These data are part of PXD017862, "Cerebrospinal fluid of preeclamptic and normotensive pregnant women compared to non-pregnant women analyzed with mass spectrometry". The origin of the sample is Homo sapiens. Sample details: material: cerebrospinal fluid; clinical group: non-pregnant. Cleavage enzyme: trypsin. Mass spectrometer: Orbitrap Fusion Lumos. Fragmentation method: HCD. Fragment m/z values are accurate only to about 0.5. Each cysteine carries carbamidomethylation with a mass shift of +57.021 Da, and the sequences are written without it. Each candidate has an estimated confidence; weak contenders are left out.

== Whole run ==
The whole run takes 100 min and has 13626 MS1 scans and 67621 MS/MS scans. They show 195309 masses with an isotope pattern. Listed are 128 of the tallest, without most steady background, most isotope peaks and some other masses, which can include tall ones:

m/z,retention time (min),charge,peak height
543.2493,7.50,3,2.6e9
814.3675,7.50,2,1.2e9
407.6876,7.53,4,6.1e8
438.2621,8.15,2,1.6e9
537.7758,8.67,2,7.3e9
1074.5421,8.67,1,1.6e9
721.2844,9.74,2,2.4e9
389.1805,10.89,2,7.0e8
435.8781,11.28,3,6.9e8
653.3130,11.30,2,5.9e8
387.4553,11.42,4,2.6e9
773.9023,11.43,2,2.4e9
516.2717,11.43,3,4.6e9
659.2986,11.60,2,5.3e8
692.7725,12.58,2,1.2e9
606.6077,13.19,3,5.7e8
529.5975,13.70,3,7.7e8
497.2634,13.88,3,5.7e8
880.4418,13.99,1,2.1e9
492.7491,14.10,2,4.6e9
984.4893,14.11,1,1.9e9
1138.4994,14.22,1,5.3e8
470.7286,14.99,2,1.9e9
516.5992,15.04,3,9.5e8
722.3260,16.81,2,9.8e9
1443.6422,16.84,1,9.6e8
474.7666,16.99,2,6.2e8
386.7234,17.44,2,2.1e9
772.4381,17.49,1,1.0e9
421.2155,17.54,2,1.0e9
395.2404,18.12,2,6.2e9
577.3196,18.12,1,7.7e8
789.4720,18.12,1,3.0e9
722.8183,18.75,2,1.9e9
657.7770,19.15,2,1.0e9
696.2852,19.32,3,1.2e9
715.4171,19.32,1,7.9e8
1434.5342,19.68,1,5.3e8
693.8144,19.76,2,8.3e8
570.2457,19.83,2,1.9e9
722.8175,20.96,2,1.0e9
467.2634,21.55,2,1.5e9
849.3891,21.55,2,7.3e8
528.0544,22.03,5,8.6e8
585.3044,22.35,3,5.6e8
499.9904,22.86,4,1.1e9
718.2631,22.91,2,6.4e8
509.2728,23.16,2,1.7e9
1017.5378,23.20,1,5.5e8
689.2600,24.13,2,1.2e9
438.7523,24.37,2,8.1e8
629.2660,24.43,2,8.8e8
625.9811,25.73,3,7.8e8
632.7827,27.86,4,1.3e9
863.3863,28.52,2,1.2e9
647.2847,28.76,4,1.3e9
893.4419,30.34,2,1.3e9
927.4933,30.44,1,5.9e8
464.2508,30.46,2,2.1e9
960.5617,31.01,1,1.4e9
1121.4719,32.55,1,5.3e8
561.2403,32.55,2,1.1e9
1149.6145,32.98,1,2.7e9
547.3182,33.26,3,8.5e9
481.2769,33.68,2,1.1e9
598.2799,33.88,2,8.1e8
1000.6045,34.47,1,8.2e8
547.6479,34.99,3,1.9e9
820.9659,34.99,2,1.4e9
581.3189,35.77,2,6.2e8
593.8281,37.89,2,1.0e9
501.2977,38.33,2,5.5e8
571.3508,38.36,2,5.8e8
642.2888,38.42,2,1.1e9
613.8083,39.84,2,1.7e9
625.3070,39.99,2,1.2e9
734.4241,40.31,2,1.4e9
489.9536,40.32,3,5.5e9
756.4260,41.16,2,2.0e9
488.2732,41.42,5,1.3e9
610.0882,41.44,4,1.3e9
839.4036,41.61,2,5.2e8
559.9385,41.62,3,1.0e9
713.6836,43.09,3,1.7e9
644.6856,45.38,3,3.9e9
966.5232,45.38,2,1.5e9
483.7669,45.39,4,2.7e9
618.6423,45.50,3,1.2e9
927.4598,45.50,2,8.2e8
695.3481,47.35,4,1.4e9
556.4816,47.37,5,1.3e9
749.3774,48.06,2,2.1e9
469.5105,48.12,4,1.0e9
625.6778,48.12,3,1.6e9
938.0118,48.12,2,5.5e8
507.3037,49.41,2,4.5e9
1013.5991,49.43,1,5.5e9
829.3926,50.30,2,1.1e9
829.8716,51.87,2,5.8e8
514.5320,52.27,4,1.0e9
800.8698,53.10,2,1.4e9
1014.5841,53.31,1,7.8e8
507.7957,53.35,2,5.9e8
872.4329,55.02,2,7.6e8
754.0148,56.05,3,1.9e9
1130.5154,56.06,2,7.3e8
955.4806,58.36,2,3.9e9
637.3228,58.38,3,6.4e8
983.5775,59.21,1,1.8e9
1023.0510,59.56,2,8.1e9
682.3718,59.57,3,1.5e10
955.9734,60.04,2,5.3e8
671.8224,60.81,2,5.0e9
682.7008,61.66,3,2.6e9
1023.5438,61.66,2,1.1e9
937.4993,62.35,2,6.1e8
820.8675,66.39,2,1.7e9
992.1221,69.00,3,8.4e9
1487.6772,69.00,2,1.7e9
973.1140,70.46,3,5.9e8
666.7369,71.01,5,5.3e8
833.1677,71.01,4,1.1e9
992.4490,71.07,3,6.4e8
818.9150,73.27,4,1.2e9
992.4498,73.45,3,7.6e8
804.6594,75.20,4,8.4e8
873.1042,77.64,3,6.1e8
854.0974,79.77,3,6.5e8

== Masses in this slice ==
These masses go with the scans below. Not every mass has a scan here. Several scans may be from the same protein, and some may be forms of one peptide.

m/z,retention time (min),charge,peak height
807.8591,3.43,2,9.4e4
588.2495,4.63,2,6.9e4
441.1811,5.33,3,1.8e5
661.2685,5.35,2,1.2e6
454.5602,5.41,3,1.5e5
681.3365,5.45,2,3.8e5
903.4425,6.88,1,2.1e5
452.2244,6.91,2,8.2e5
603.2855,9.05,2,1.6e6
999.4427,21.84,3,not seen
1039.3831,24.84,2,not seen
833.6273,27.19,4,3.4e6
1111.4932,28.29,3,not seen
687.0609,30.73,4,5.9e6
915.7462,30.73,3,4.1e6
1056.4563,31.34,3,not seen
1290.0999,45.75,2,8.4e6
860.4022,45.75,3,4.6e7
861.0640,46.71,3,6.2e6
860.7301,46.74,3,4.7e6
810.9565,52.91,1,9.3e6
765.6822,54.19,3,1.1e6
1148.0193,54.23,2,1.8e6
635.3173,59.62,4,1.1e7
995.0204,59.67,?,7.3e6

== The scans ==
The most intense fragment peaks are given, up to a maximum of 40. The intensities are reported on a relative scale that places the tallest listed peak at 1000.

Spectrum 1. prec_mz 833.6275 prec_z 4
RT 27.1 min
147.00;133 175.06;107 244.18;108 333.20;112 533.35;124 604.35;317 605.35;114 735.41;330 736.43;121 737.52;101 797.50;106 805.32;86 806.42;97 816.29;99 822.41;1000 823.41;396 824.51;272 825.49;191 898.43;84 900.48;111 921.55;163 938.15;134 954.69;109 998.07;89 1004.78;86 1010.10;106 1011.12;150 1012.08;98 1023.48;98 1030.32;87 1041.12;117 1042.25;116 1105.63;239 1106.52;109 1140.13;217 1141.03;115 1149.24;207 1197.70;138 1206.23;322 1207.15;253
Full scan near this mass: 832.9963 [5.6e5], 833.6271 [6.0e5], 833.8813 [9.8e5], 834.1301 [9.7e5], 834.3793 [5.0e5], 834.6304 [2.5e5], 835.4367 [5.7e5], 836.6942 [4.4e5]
Proposed sequence: SSQGGSLPSEEKGHPQEESEESNVSMASLGEK [fairly high]
Protein: Secretogranin-1 (CHGB, P05060)
Peak annotations:
147.00;133[y1 or a2] 175.06;107[b2] 244.18;108[?] 333.20;112[y3] 533.35;124[y5] 604.35;317[y6] 605.35;114[y6 M+1] 735.41;330[y7] 736.43;121[y7 M+1] 737.52;101[?] 797.50;106[?] 805.32;86[y8-NH3] 806.42;97[?] 816.29;99[?] 822.41;1000[y8] 823.41;396[y8 M+1] 824.51;272[?] 825.49;191[?] 898.43;84[?] 900.48;111[?] 921.55;163[y9] 938.15;134[?] 954.69;109[?] 998.07;89[?] 1004.78;86[?] 1010.10;106[?] 1011.12;150[?] 1012.08;98[?] 1023.48;98[?] 1030.32;87[?] 1041.12;117[b20²⁺] 1042.25;116[?] 1105.63;239[b21²⁺] 1106.52;109[?] 1140.13;217[b22-H2O²⁺] 1141.03;115[?] 1149.24;207[b22²⁺] 1197.70;138[?] 1206.23;322[b23²⁺] 1207.15;253[?]

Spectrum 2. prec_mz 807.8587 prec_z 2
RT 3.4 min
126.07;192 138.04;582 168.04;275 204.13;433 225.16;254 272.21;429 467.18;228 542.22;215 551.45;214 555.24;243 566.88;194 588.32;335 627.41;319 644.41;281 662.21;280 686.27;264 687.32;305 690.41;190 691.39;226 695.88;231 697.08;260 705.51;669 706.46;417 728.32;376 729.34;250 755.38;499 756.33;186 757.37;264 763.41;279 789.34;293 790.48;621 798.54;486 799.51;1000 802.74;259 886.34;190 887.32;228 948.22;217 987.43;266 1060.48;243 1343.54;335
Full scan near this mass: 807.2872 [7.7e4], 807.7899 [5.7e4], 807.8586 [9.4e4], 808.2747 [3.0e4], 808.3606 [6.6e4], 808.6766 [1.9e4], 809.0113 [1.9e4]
Proposed sequence: RDPADASEAHESSSR [low]
Protein: Secretogranin-1 (CHGB, P05060), if the peptide is right
Peak annotations:
126.07;192[?] 138.04;582[?] 168.04;275[?] 204.13;433[?] 225.16;254[?] 272.21;429[b2] 467.18;228[?] 542.22;215[?] 551.45;214[?] 555.24;243[b5] 566.88;194[?] 588.32;335[y11²⁺] 627.41;319[?] 644.41;281[?] 662.21;280[?] 686.27;264[?] 687.32;305[?] 690.41;190[?] 691.39;226[?] 695.88;231[?] 697.08;260[?] 705.51;669[?] 706.46;417[?] 728.32;376[?] 729.34;250[?] 755.38;499[?] 756.33;186[?] 757.37;264[?] 763.41;279[?] 789.34;293[?] 790.48;621[?] 798.54;486[precursor-H2O²⁺] 799.51;1000[?] 802.74;259[?] 886.34;190[?] 887.32;228[?] 948.22;217[?] 987.43;266[?] 1060.48;243[y10] 1343.54;335[y13]

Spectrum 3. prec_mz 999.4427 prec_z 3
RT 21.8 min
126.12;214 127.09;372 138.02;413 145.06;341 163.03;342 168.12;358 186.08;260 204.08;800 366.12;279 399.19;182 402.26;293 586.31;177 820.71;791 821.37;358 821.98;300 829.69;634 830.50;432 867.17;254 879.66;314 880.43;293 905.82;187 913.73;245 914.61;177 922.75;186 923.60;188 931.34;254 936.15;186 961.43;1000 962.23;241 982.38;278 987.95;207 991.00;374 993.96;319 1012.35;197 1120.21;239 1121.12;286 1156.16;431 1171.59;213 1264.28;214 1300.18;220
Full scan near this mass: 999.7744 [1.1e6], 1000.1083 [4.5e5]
Proposed sequence: DPADASEAHESSSRGEAGAPGEEDIQ(+0.98)GPTK [low]
Protein: Secretogranin-1 (CHGB, P05060), if the peptide is right
Peak annotations:
126.12;214[?] 127.09;372[?] 138.02;413[?] 145.06;341[?] 163.03;342[?] 168.12;358[?] 186.08;260[?] 204.08;800[?] 366.12;279[?] 399.19;182[b4] 402.26;293[y4] 586.31;177[y11²⁺] 820.71;791[?] 821.37;358[?] 821.98;300[?] 829.69;634[?] 830.50;432[?] 867.17;254[y26³⁺] 879.66;314[?] 880.43;293[?] 905.82;187[?] 913.73;245[b19²⁺] 914.61;177[?] 922.75;186[?] 923.60;188[?] 931.34;254[?] 936.15;186[?] 961.43;1000[y29³⁺] 962.23;241[?] 982.38;278[?] 987.95;207[y20²⁺] 991.00;374[?] 993.96;319[?] 1012.35;197[?] 1120.21;239[?] 1121.12;286[?] 1156.16;431[y23²⁺] 1171.59;213[y11] 1264.28;214[y25²⁺] 1300.18;220[?]

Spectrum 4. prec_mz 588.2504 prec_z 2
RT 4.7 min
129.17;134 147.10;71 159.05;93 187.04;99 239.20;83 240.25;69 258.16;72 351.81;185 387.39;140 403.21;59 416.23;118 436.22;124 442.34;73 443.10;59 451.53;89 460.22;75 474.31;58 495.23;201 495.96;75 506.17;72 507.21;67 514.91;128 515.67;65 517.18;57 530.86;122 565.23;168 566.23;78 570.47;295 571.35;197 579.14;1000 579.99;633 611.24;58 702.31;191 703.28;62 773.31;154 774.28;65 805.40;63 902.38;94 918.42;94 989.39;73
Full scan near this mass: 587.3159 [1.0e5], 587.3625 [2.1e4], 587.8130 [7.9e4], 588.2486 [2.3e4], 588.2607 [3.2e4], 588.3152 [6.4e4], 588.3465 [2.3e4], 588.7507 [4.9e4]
Proposed sequence: DASEAHESSSR [high]
Protein: Secretogranin-1 (CHGB, P05060)
Peak annotations:
129.17;134[?] 147.10;71[?] 159.05;93[a2] 187.04;99[b2] 239.20;83[?] 240.25;69[?] 258.16;72[?] 351.81;185[y6²⁺] 387.39;140[y7²⁺] 403.21;59[b4] 416.23;118[?] 436.22;124[y4] 442.34;73[?] 443.10;59[?] 451.53;89[?] 460.22;75[?] 474.31;58[b5] 495.23;201[y9²⁺] 495.96;75[?] 506.17;72[?] 507.21;67[?] 514.91;128[?] 515.67;65[?] 517.18;57[?] 530.86;122[y10²⁺] 565.23;168[y5] 566.23;78[y5 M+1] 570.47;295[?] 571.35;197[?] 579.14;1000[precursor-H2O²⁺] 579.99;633[?] 611.24;58[b6] 702.31;191[y6] 703.28;62[y6 M+1] 773.31;154[y7] 774.28;65[y7 M+1] 805.40;63[?] 902.38;94[y8] 918.42;94[?] 989.39;73[y9]

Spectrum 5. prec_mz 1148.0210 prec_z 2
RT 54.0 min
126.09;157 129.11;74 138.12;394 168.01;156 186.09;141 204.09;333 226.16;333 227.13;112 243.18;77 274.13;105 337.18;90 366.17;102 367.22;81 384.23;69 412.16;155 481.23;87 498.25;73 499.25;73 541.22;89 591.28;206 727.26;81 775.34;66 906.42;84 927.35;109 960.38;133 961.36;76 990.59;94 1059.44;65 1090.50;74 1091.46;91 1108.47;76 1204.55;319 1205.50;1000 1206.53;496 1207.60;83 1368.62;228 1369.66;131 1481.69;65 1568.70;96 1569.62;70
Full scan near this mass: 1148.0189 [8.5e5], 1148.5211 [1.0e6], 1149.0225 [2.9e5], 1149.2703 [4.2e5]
Proposed sequence: ADEPQWSLYPSDSQ(+0.98)VSEEVK [fairly high]
Protein: Secretogranin-1 (CHGB, P05060)
Peak annotations:
126.09;157[?] 129.11;74[y1-H2O] 138.12;394[?] 168.01;156[?] 186.09;141[?] 204.09;333[?] 226.16;333[?] 227.13;112[?] 243.18;77[?] 274.13;105[?] 337.18;90[?] 366.17;102[?] 367.22;81[?] 384.23;69[?] 412.16;155[?] 481.23;87[?] 498.25;73[?] 499.25;73[?] 541.22;89[b5] 591.28;206[y5] 727.26;81[b6] 775.34;66[?] 906.42;84[y8] 927.35;109[b8] 960.38;133[?] 961.36;76[?] 990.59;94[y17²⁺] 1059.44;65[?] 1090.50;74[?] 1091.46;91[y10-NH3] 1108.47;76[y10] 1204.55;319[?] 1205.50;1000[y11] 1206.53;496[y11 M+1] 1207.60;83[?] 1368.62;228[y12] 1369.66;131[y12 M+1] 1481.69;65[y13] 1568.70;96[y14] 1569.62;70[y14 M+1]

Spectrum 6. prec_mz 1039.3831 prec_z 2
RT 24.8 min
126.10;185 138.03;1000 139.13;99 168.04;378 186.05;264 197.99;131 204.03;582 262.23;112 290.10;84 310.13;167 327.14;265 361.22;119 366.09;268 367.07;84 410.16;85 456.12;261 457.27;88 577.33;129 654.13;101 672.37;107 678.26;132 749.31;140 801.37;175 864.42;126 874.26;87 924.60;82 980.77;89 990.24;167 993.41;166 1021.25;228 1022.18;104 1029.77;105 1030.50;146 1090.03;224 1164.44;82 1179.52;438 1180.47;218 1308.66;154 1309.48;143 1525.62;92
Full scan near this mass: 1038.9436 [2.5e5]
Proposed sequence: S(+79.97)QEESEEGEEDATSEVDK [fairly high]
Protein: Secretogranin-1 (CHGB, P05060)
Peak annotations:
126.10;185[?] 138.03;1000[?] 139.13;99[?] 168.04;378[?] 186.05;264[?] 197.99;131[b2-H3PO4] 204.03;582[?] 262.23;112[y2] 290.10;84[?] 310.13;167[?] 327.14;265[b3-H3PO4] 361.22;119[y3] 366.09;268[?] 367.07;84[?] 410.16;85[?] 456.12;261[b4-H3PO4] 457.27;88[b4-H3PO4 M+1] 577.33;129[y5] 654.13;101[?] 672.37;107[b6-H3PO4] 678.26;132[y6] 749.31;140[y7] 801.37;175[b7-H3PO4] 864.42;126[y8] 874.26;87[?] 924.60;82[?] 980.77;89[?] 990.24;167[?] 993.41;166[y9] 1021.25;228[?] 1022.18;104[?] 1029.77;105[?] 1030.50;146[precursor-H2O²⁺] 1090.03;224[?] 1164.44;82[?] 1179.52;438[y11] 1180.47;218[y11 M+1] 1308.66;154[y12] 1309.48;143[y12 M+1] 1525.62;92[?]

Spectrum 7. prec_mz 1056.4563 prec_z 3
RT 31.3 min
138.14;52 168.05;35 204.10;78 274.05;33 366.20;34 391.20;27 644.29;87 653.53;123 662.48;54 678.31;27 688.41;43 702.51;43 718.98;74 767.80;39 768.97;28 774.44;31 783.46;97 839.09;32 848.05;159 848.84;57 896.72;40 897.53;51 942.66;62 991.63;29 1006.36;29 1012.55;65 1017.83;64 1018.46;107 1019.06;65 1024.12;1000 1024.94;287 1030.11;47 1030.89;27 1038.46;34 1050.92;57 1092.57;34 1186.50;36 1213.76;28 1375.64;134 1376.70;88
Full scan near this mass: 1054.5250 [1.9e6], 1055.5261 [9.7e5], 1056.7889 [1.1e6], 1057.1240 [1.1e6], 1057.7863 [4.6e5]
Proposed sequence: GERGEDSS(+79.97)EEKHLEEPGETQNAFLNER [low]; alternatively GERGEDS(+79.97)SEEKHLEEPGETQNAFLNER [very low]
The fragments leave the site open.
Protein: Secretogranin-1 (CHGB, P05060)
Peak annotations under the best match:
138.14;52[?] 168.05;35[?] 204.10;78[?] 274.05;33[?] 366.20;34[?] 391.20;27[?] 644.29;87[b6] 653.53;123[?] 662.48;54[b12-H3PO4²⁺] 678.31;27[y5] 688.41;43[y12²⁺] 702.51;43[?] 718.98;74[b13-H3PO4²⁺] 767.80;39[b13²⁺] 768.97;28[?] 774.44;31[b21-H3PO4³⁺] 783.46;97[b14-H3PO4²⁺] 839.09;32[?] 848.05;159[b15-H3PO4²⁺] 848.84;57[?] 896.72;40[?] 897.53;51[?] 942.66;62[?] 991.63;29[y8] 1006.36;29[y17²⁺] 1012.55;65[?] 1017.83;64[?] 1018.46;107[?] 1019.06;65[?] 1024.12;1000[precursor-H3PO4³⁺] 1024.94;287[?] 1030.11;47[?] 1030.89;27[?] 1038.46;34[b18²⁺] 1050.92;57[?] 1092.57;34[y9] 1186.50;36[b11-H3PO4] 1213.76;28[y21-H3PO4²⁺] 1375.64;134[y12 or b24²⁺] 1376.70;88[?]

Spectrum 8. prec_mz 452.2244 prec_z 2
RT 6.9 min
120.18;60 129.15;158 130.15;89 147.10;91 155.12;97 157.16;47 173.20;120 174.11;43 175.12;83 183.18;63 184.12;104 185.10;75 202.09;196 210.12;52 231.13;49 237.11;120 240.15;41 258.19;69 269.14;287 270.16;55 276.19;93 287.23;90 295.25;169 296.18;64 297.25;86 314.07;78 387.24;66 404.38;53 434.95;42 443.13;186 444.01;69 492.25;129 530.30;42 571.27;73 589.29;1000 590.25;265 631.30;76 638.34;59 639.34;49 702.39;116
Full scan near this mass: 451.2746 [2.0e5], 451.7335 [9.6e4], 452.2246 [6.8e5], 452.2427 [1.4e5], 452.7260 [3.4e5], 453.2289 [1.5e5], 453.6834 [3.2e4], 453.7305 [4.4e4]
Proposed sequence: GGSLPSEEK [high]
Protein: Secretogranin-1 (CHGB, P05060)
Peak annotations:
120.18;60[?] 129.15;158[y1-H2O] 130.15;89[?] 147.10;91[y1] 155.12;97[?] 157.16;47[?] 173.20;120[?] 174.11;43[?] 175.12;83[?] 183.18;63[?] 184.12;104[b3-H2O] 185.10;75[?] 202.09;196[b3] 210.12;52[?] 231.13;49[?] 237.11;120[?] 240.15;41[?] 258.19;69[y2-H2O] 269.14;287[?] 270.16;55[?] 276.19;93[y2] 287.23;90[a4] 295.25;169[y5²⁺] 296.18;64[?] 297.25;86[b4-H2O] 314.07;78[?] 387.24;66[y3-H2O] 404.38;53[?] 434.95;42[?] 443.13;186[precursor-H2O²⁺] 444.01;69[?] 492.25;129[y4] 530.30;42[?] 571.27;73[y5-H2O] 589.29;1000[y5] 590.25;265[y5 M+1] 631.30;76[?] 638.34;59[?] 639.34;49[?] 702.39;116[y6]

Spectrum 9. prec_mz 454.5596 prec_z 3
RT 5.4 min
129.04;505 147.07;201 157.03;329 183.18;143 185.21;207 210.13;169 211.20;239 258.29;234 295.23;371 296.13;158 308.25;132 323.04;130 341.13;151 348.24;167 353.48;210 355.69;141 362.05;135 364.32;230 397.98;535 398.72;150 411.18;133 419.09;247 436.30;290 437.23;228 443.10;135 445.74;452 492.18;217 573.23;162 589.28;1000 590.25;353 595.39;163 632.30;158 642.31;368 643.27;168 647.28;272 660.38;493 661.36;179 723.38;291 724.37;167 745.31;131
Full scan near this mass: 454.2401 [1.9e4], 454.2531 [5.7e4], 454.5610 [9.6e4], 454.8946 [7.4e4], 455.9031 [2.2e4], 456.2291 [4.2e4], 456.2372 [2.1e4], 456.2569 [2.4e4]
Against scan 8, this peptide measures about 458.22 Da heavier. Recurring here: that scan's y1, y4, y5 and y5²⁺. Moved by the same mass: that scan's b3 to 660.38 (b7 here).
Proposed sequence: RSSQGGSLPSEEK [high]
Protein: Secretogranin-1 (CHGB, P05060)
Peak annotations:
129.04;505[a1 or y1-H2O] 147.07;201[y1] 157.03;329[?] 183.18;143[?] 185.21;207[?] 210.13;169[?] 211.20;239[?] 258.29;234[?] 295.23;371[y5²⁺] 296.13;158[?] 308.25;132[?] 323.04;130[?] 341.13;151[?] 348.24;167[?] 353.48;210[?] 355.69;141[?] 362.05;135[?] 364.32;230[?] 397.98;535[?] 398.72;150[?] 411.18;133[?] 419.09;247[?] 436.30;290[?] 437.23;228[?] 443.10;135[?] 445.74;452[?] 492.18;217[y4] 573.23;162[b6] 589.28;1000[y5] 590.25;353[y5 M+1] 595.39;163[?] 632.30;158[?] 642.31;368[?] 643.27;168[?] 647.28;272[?] 660.38;493[b7] 661.36;179[b7 M+1] 723.38;291[?] 724.37;167[?] 745.31;131[?]

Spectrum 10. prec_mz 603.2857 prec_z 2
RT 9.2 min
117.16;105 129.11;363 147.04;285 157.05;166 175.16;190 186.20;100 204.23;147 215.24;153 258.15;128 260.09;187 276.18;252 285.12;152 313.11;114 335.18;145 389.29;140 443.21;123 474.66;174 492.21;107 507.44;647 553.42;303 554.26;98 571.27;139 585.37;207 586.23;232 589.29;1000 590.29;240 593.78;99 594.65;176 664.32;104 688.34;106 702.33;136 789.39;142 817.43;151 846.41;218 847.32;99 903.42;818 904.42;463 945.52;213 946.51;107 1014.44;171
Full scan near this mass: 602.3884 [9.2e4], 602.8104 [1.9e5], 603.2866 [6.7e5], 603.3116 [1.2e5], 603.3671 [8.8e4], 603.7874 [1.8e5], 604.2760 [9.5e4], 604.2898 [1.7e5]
Relative to scan 8, the neutral mass is about 302.12 Da heavier. The peaks in common include that scan's y2, y4, y5 and y6.
Proposed sequence: SSQGGSLPSEEK [high]
Protein: Secretogranin-1 (CHGB, P05060)
Peak annotations:
117.16;105[?] 129.11;363[y1-H2O] 147.04;285[a2 or y1] 157.05;166[b2-H2O] 175.16;190[b2] 186.20;100[?] 204.23;147[?] 215.24;153[?] 258.15;128[y2-H2O] 260.09;187[?] 276.18;252[y2] 285.12;152[b3-H2O] 313.11;114[?] 335.18;145[?] 389.29;140[?] 443.21;123[?] 474.66;174[?] 492.21;107[y4] 507.44;647[y10-H2O²⁺] 553.42;303[?] 554.26;98[?] 571.27;139[y5-H2O] 585.37;207[?] 586.23;232[?] 589.29;1000[y5] 590.29;240[y5 M+1] 593.78;99[?] 594.65;176[?] 664.32;104[?] 688.34;106[?] 702.33;136[y6] 789.39;142[y7] 817.43;151[?] 846.41;218[y8] 847.32;99[y8 M+1] 903.42;818[y9] 904.42;463[y9 M+1] 945.52;213[?] 946.51;107[?] 1014.44;171[y10-NH3]

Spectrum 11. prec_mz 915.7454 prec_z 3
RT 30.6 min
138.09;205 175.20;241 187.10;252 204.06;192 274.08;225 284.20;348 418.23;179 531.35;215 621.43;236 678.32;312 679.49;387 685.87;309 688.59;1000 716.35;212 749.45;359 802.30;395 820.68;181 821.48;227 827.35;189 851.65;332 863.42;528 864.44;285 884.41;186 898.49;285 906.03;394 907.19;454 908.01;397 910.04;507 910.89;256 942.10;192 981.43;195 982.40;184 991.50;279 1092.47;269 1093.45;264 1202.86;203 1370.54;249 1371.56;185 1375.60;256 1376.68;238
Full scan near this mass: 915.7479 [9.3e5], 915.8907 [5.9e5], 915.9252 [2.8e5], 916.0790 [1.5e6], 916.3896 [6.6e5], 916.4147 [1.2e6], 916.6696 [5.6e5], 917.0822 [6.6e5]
Proposed sequence: GEDSSEEKHLEEPGETQNAFLNER [fairly high]
Protein: Secretogranin-1 (CHGB, P05060)
Peak annotations:
138.09;205[?] 175.20;241[y1] 187.10;252[b2] 204.06;192[?] 274.08;225[a3] 284.20;348[?] 418.23;179[y3] 531.35;215[y4] 621.43;236[b11²⁺] 678.32;312[y5] 679.49;387[y12-H2O²⁺] 685.87;309[b12²⁺] 688.59;1000[y12²⁺] 716.35;212[?] 749.45;359[y6] 802.30;395[?] 820.68;181[?] 821.48;227[?] 827.35;189[b15²⁺] 851.65;332[?] 863.42;528[y7] 864.44;285[y7 M+1] 884.41;186[?] 898.49;285[?] 906.03;394[?] 907.19;454[?] 908.01;397[?] 910.04;507[precursor-H2O³⁺] 910.89;256[?] 942.10;192[b17²⁺] 981.43;195[b9-H2O] 982.40;184[?] 991.50;279[y8] 1092.47;269[y9] 1093.45;264[?] 1202.86;203[?] 1370.54;249[b12] 1371.56;185[b12 M+1] 1375.60;256[y12] 1376.68;238[y12 M+1]

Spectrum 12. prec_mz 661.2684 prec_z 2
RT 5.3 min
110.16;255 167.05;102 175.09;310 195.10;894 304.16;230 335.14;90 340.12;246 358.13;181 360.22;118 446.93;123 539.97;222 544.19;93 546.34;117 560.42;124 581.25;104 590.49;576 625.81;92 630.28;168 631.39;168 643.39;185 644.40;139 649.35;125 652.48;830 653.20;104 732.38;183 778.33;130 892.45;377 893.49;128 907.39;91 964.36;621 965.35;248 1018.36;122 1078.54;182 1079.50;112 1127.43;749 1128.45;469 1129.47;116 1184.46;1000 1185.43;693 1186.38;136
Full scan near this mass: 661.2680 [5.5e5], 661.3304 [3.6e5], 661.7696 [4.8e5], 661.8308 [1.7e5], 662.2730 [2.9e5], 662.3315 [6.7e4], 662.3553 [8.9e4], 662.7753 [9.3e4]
Proposed sequence: HGYGEESEEER [high]
Protein: Secretogranin-1 (CHGB, P05060)
Peak annotations:
110.16;255[?] 167.05;102[a2] 175.09;310[y1] 195.10;894[b2] 304.16;230[y2] 335.14;90[?] 340.12;246[b3-H2O] 358.13;181[b3] 360.22;118[?] 446.93;123[?] 539.97;222[?] 544.19;93[b5] 546.34;117[?] 560.42;124[?] 581.25;104[?] 590.49;576[?] 625.81;92[?] 630.28;168[?] 631.39;168[?] 643.39;185[?] 644.40;139[?] 649.35;125[y5] 652.48;830[precursor-H2O²⁺] 653.20;104[precursor-NH3²⁺] 732.38;183[?] 778.33;130[y6] 892.45;377[?] 893.49;128[?] 907.39;91[y7] 964.36;621[y8] 965.35;248[y8 M+1] 1018.36;122[b9] 1078.54;182[?] 1079.50;112[?] 1127.43;749[y9] 1128.45;469[y9 M+1] 1129.47;116[?] 1184.46;1000[y10] 1185.43;693[y10 M+1] 1186.38;136[?]

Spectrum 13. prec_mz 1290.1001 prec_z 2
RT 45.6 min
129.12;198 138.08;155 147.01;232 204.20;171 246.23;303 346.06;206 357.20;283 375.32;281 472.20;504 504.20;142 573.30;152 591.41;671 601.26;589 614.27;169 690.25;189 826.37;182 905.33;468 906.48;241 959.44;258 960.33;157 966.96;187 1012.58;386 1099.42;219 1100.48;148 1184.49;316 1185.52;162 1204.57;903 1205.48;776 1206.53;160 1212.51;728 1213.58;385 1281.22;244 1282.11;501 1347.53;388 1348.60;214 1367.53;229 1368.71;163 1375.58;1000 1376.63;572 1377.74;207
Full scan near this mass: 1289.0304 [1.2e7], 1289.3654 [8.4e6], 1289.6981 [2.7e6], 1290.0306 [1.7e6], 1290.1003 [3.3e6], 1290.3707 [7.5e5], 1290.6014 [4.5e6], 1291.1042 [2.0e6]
Proposed sequence: ERADEPQWSLYPSDSQVSEEVK [high]
Protein: Secretogranin-1 (CHGB, P05060)
Peak annotations:
129.12;198[y1-H2O] 138.08;155[?] 147.01;232[y1] 204.20;171[?] 246.23;303[y2] 346.06;206[?] 357.20;283[b3] 375.32;281[y3] 472.20;504[b4] 504.20;142[y4] 573.30;152[a5 or y5-H2O] 591.41;671[y5] 601.26;589[b5] 614.27;169[?] 690.25;189[y6] 826.37;182[b7] 905.33;468[y8] 906.48;241[y8 M+1] 959.44;258[?] 960.33;157[?] 966.96;187[?] 1012.58;386[b8] 1099.42;219[b9] 1100.48;148[b9 M+1] 1184.49;316[a10] 1185.52;162[?] 1204.57;903[y11] 1205.48;776[y11 M+1] 1206.53;160[?] 1212.51;728[b10] 1213.58;385[b10 M+1] 1281.22;244[precursor-H2O²⁺] 1282.11;501[?] 1347.53;388[?] 1348.60;214[?] 1367.53;229[y12] 1368.71;163[y12 M+1] 1375.58;1000[b11] 1376.63;572[b11 M+1] 1377.74;207[?]

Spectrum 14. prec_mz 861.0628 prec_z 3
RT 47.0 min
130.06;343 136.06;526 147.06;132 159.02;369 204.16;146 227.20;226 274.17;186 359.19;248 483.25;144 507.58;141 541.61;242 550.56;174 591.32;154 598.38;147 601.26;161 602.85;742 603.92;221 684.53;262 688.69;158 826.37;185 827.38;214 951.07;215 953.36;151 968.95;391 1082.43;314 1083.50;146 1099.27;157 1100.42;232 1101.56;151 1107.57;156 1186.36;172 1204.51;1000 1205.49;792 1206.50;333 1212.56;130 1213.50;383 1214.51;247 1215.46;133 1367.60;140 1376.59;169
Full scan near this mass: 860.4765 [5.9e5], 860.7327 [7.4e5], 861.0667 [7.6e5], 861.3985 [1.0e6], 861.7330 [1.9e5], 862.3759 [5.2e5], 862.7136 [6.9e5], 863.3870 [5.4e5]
Proposed sequence: ERADEPQ(+0.98)WSLYPSDSQVSEEVK isolated at M+1 [fairly high]
Protein: Secretogranin-1 (CHGB, P05060)
Peak annotations:
130.06;343[y1-NH3] 136.06;526[Y immonium] 147.06;132[y1] 159.02;369[W immonium] 204.16;146[?] 227.20;226[?] 274.17;186[?] 359.19;248[?] 483.25;144[?] 507.58;141[b8²⁺] 541.61;242[?] 550.56;174[b9²⁺] 591.32;154[y5] 598.38;147[?] 601.26;161[b5] 602.85;742[y11²⁺] 603.92;221[?] 684.53;262[y12²⁺] 688.69;158[b11²⁺] 826.37;185[?] 827.38;214[b7] 951.07;215[?] 953.36;151[?] 968.95;391[?] 1082.43;314[b9-H2O] 1083.50;146[b9-H2O M+1] 1099.27;157[?] 1100.42;232[b9] 1101.56;151[b9 M+1] 1107.57;156[y10] 1186.36;172[?] 1204.51;1000[y11] 1205.49;792[y11 M+1] 1206.50;333[?] 1212.56;130[?] 1213.50;383[b10] 1214.51;247[b10 M+1] 1215.46;133[?] 1367.60;140[y12] 1376.59;169[b11]

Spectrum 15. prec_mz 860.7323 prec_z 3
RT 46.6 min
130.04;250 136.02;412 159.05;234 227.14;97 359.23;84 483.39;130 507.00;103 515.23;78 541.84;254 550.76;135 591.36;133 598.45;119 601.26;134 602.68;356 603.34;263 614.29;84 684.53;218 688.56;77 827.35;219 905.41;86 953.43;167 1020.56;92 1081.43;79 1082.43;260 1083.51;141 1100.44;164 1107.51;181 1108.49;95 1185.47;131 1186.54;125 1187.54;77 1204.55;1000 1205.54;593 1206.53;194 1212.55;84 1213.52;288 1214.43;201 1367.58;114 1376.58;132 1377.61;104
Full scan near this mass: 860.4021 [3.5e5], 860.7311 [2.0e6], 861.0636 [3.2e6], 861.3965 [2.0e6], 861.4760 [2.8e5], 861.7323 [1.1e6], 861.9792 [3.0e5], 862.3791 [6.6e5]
Proposed sequence: ERADEPQ(+0.98)WSLYPSDSQVSEEVK [low]
Protein: Secretogranin-1 (CHGB, P05060), if the peptide is right
Peak annotations:
130.04;250[y1-NH3] 136.02;412[Y immonium] 159.05;234[W immonium] 227.14;97[?] 359.23;84[?] 483.39;130[?] 507.00;103[?] 515.23;78[?] 541.84;254[?] 550.76;135[b9²⁺] 591.36;133[y5] 598.45;119[?] 601.26;134[b5] 602.68;356[y11²⁺] 603.34;263[?] 614.29;84[?] 684.53;218[y12²⁺] 688.56;77[b11²⁺] 827.35;219[b7] 905.41;86[y8] 953.43;167[?] 1020.56;92[y9] 1081.43;79[?] 1082.43;260[b9-H2O] 1083.51;141[b9-H2O M+1] 1100.44;164[b9] 1107.51;181[y10] 1108.49;95[y10 M+1] 1185.47;131[?] 1186.54;125[?] 1187.54;77[?] 1204.55;1000[y11] 1205.54;593[y11 M+1] 1206.53;194[?] 1212.55;84[?] 1213.52;288[b10] 1214.43;201[b10 M+1] 1367.58;114[y12] 1376.58;132[b11] 1377.61;104[b11 M+1]

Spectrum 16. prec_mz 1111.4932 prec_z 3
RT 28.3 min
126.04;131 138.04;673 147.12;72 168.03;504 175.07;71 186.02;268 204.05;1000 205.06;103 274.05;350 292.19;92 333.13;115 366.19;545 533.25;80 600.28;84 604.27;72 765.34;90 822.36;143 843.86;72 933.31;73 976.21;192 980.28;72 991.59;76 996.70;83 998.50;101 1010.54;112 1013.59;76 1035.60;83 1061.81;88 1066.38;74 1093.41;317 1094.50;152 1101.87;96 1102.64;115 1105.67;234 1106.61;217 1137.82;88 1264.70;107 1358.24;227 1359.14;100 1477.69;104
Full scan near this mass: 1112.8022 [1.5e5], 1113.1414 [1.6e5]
Compared with scan 1, this peptide measures about 0.98 Da heavier. The peaks in common include that scan's b2, y3, y5, y6 and y8.
Proposed sequence: SSQ(+0.98)GGSLPSEEKGHPQEESEESNVSMASLGEK [low]; alternatively SSQGGSLPSEEKGHPQ(+0.98)EESEESNVSMASLGEK [very low]; alternatively SSQGGSLPSEEKGHPQEESEESN(+0.98)VSMASLGEK [very low]
The fragments leave the site open.
Protein: Secretogranin-1 (CHGB, P05060), if the peptide is right
Peak annotations under the best match:
126.04;131[?] 138.04;673[?] 147.12;72[?] 168.03;504[?] 175.07;71[b2] 186.02;268[?] 204.05;1000[?] 205.06;103[?] 274.05;350[?] 292.19;92[?] 333.13;115[y3] 366.19;545[?] 533.25;80[y5] 600.28;84[b7-H2O] 604.27;72[y6] 765.34;90[?] 822.36;143[y8] 843.86;72[?] 933.31;73[b18²⁺] 976.21;192[y18²⁺] 980.28;72[?] 991.59;76[y28³⁺] 996.70;83[?] 998.50;101[?] 1010.54;112[y29³⁺] 1013.59;76[?] 1035.60;83[y10] 1061.81;88[?] 1066.38;74[?] 1093.41;317[?] 1094.50;152[?] 1101.87;96[?] 1102.64;115[?] 1105.67;234[?] 1106.61;217[?] 1137.82;88[?] 1264.70;107[?] 1358.24;227[y25²⁺] 1359.14;100[?] 1477.69;104[y28-H2O²⁺]

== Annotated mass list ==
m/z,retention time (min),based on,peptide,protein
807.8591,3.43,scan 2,RDPADASEAHESSSR (only a guess),"CHGB, if the peptide is right"
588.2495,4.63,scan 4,DASEAHESSSR,CHGB
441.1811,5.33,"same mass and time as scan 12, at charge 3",HGYGEESEEER,CHGB
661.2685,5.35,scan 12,HGYGEESEEER,CHGB
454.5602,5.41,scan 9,RSSQGGSLPSEEK,CHGB
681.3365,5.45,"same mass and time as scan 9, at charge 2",RSSQGGSLPSEEK,CHGB
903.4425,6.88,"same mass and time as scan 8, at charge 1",GGSLPSEEK,CHGB
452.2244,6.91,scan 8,GGSLPSEEK,CHGB
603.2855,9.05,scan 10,SSQGGSLPSEEK,CHGB
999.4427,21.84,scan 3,DPADASEAHESSSRGEAGAPGEEDIQ(+0.98)GPTK (only a guess),"CHGB, if the peptide is right"
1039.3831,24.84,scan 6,S(+79.97)QEESEEGEEDATSEVDK,CHGB
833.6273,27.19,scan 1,SSQGGSLPSEEKGHPQEESEESNVSMASLGEK,CHGB
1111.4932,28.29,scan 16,SSQ(+0.98)GGSLPSEEKGHPQEESEESNVSMASLGEK (uncertain),"CHGB, if the peptide is right"
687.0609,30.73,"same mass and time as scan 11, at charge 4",GEDSSEEKHLEEPGETQNAFLNER,CHGB
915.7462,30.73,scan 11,GEDSSEEKHLEEPGETQNAFLNER,CHGB
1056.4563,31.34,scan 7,GERGEDSS(+79.97)EEKHLEEPGETQNAFLNER (site uncertain),CHGB
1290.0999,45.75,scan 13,ERADEPQWSLYPSDSQVSEEVK,CHGB
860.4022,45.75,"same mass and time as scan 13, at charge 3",ERADEPQWSLYPSDSQVSEEVK,CHGB
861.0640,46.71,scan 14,ERADEPQ(+0.98)WSLYPSDSQVSEEVK isolated at M+1,CHGB
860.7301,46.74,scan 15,ERADEPQ(+0.98)WSLYPSDSQVSEEVK (only a guess),"CHGB, if the peptide is right"
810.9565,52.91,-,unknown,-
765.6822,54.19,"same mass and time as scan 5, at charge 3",ADEPQWSLYPSDSQ(+0.98)VSEEVK,CHGB
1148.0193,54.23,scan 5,ADEPQWSLYPSDSQ(+0.98)VSEEVK,CHGB
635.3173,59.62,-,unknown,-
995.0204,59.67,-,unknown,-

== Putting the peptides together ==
- Scans 1, 4, 5, 6, 7, 8, 9, 10, 11, 12, 13 and 14: 11 peptides of Secretogranin-1 (CHGB, P05060). These scans cover residues 91-101, 132-153, 176-202, 259-276, 292-324 and 399-409 of its 677 residues. Scans 2, 3, 15 and 16 may belong here too.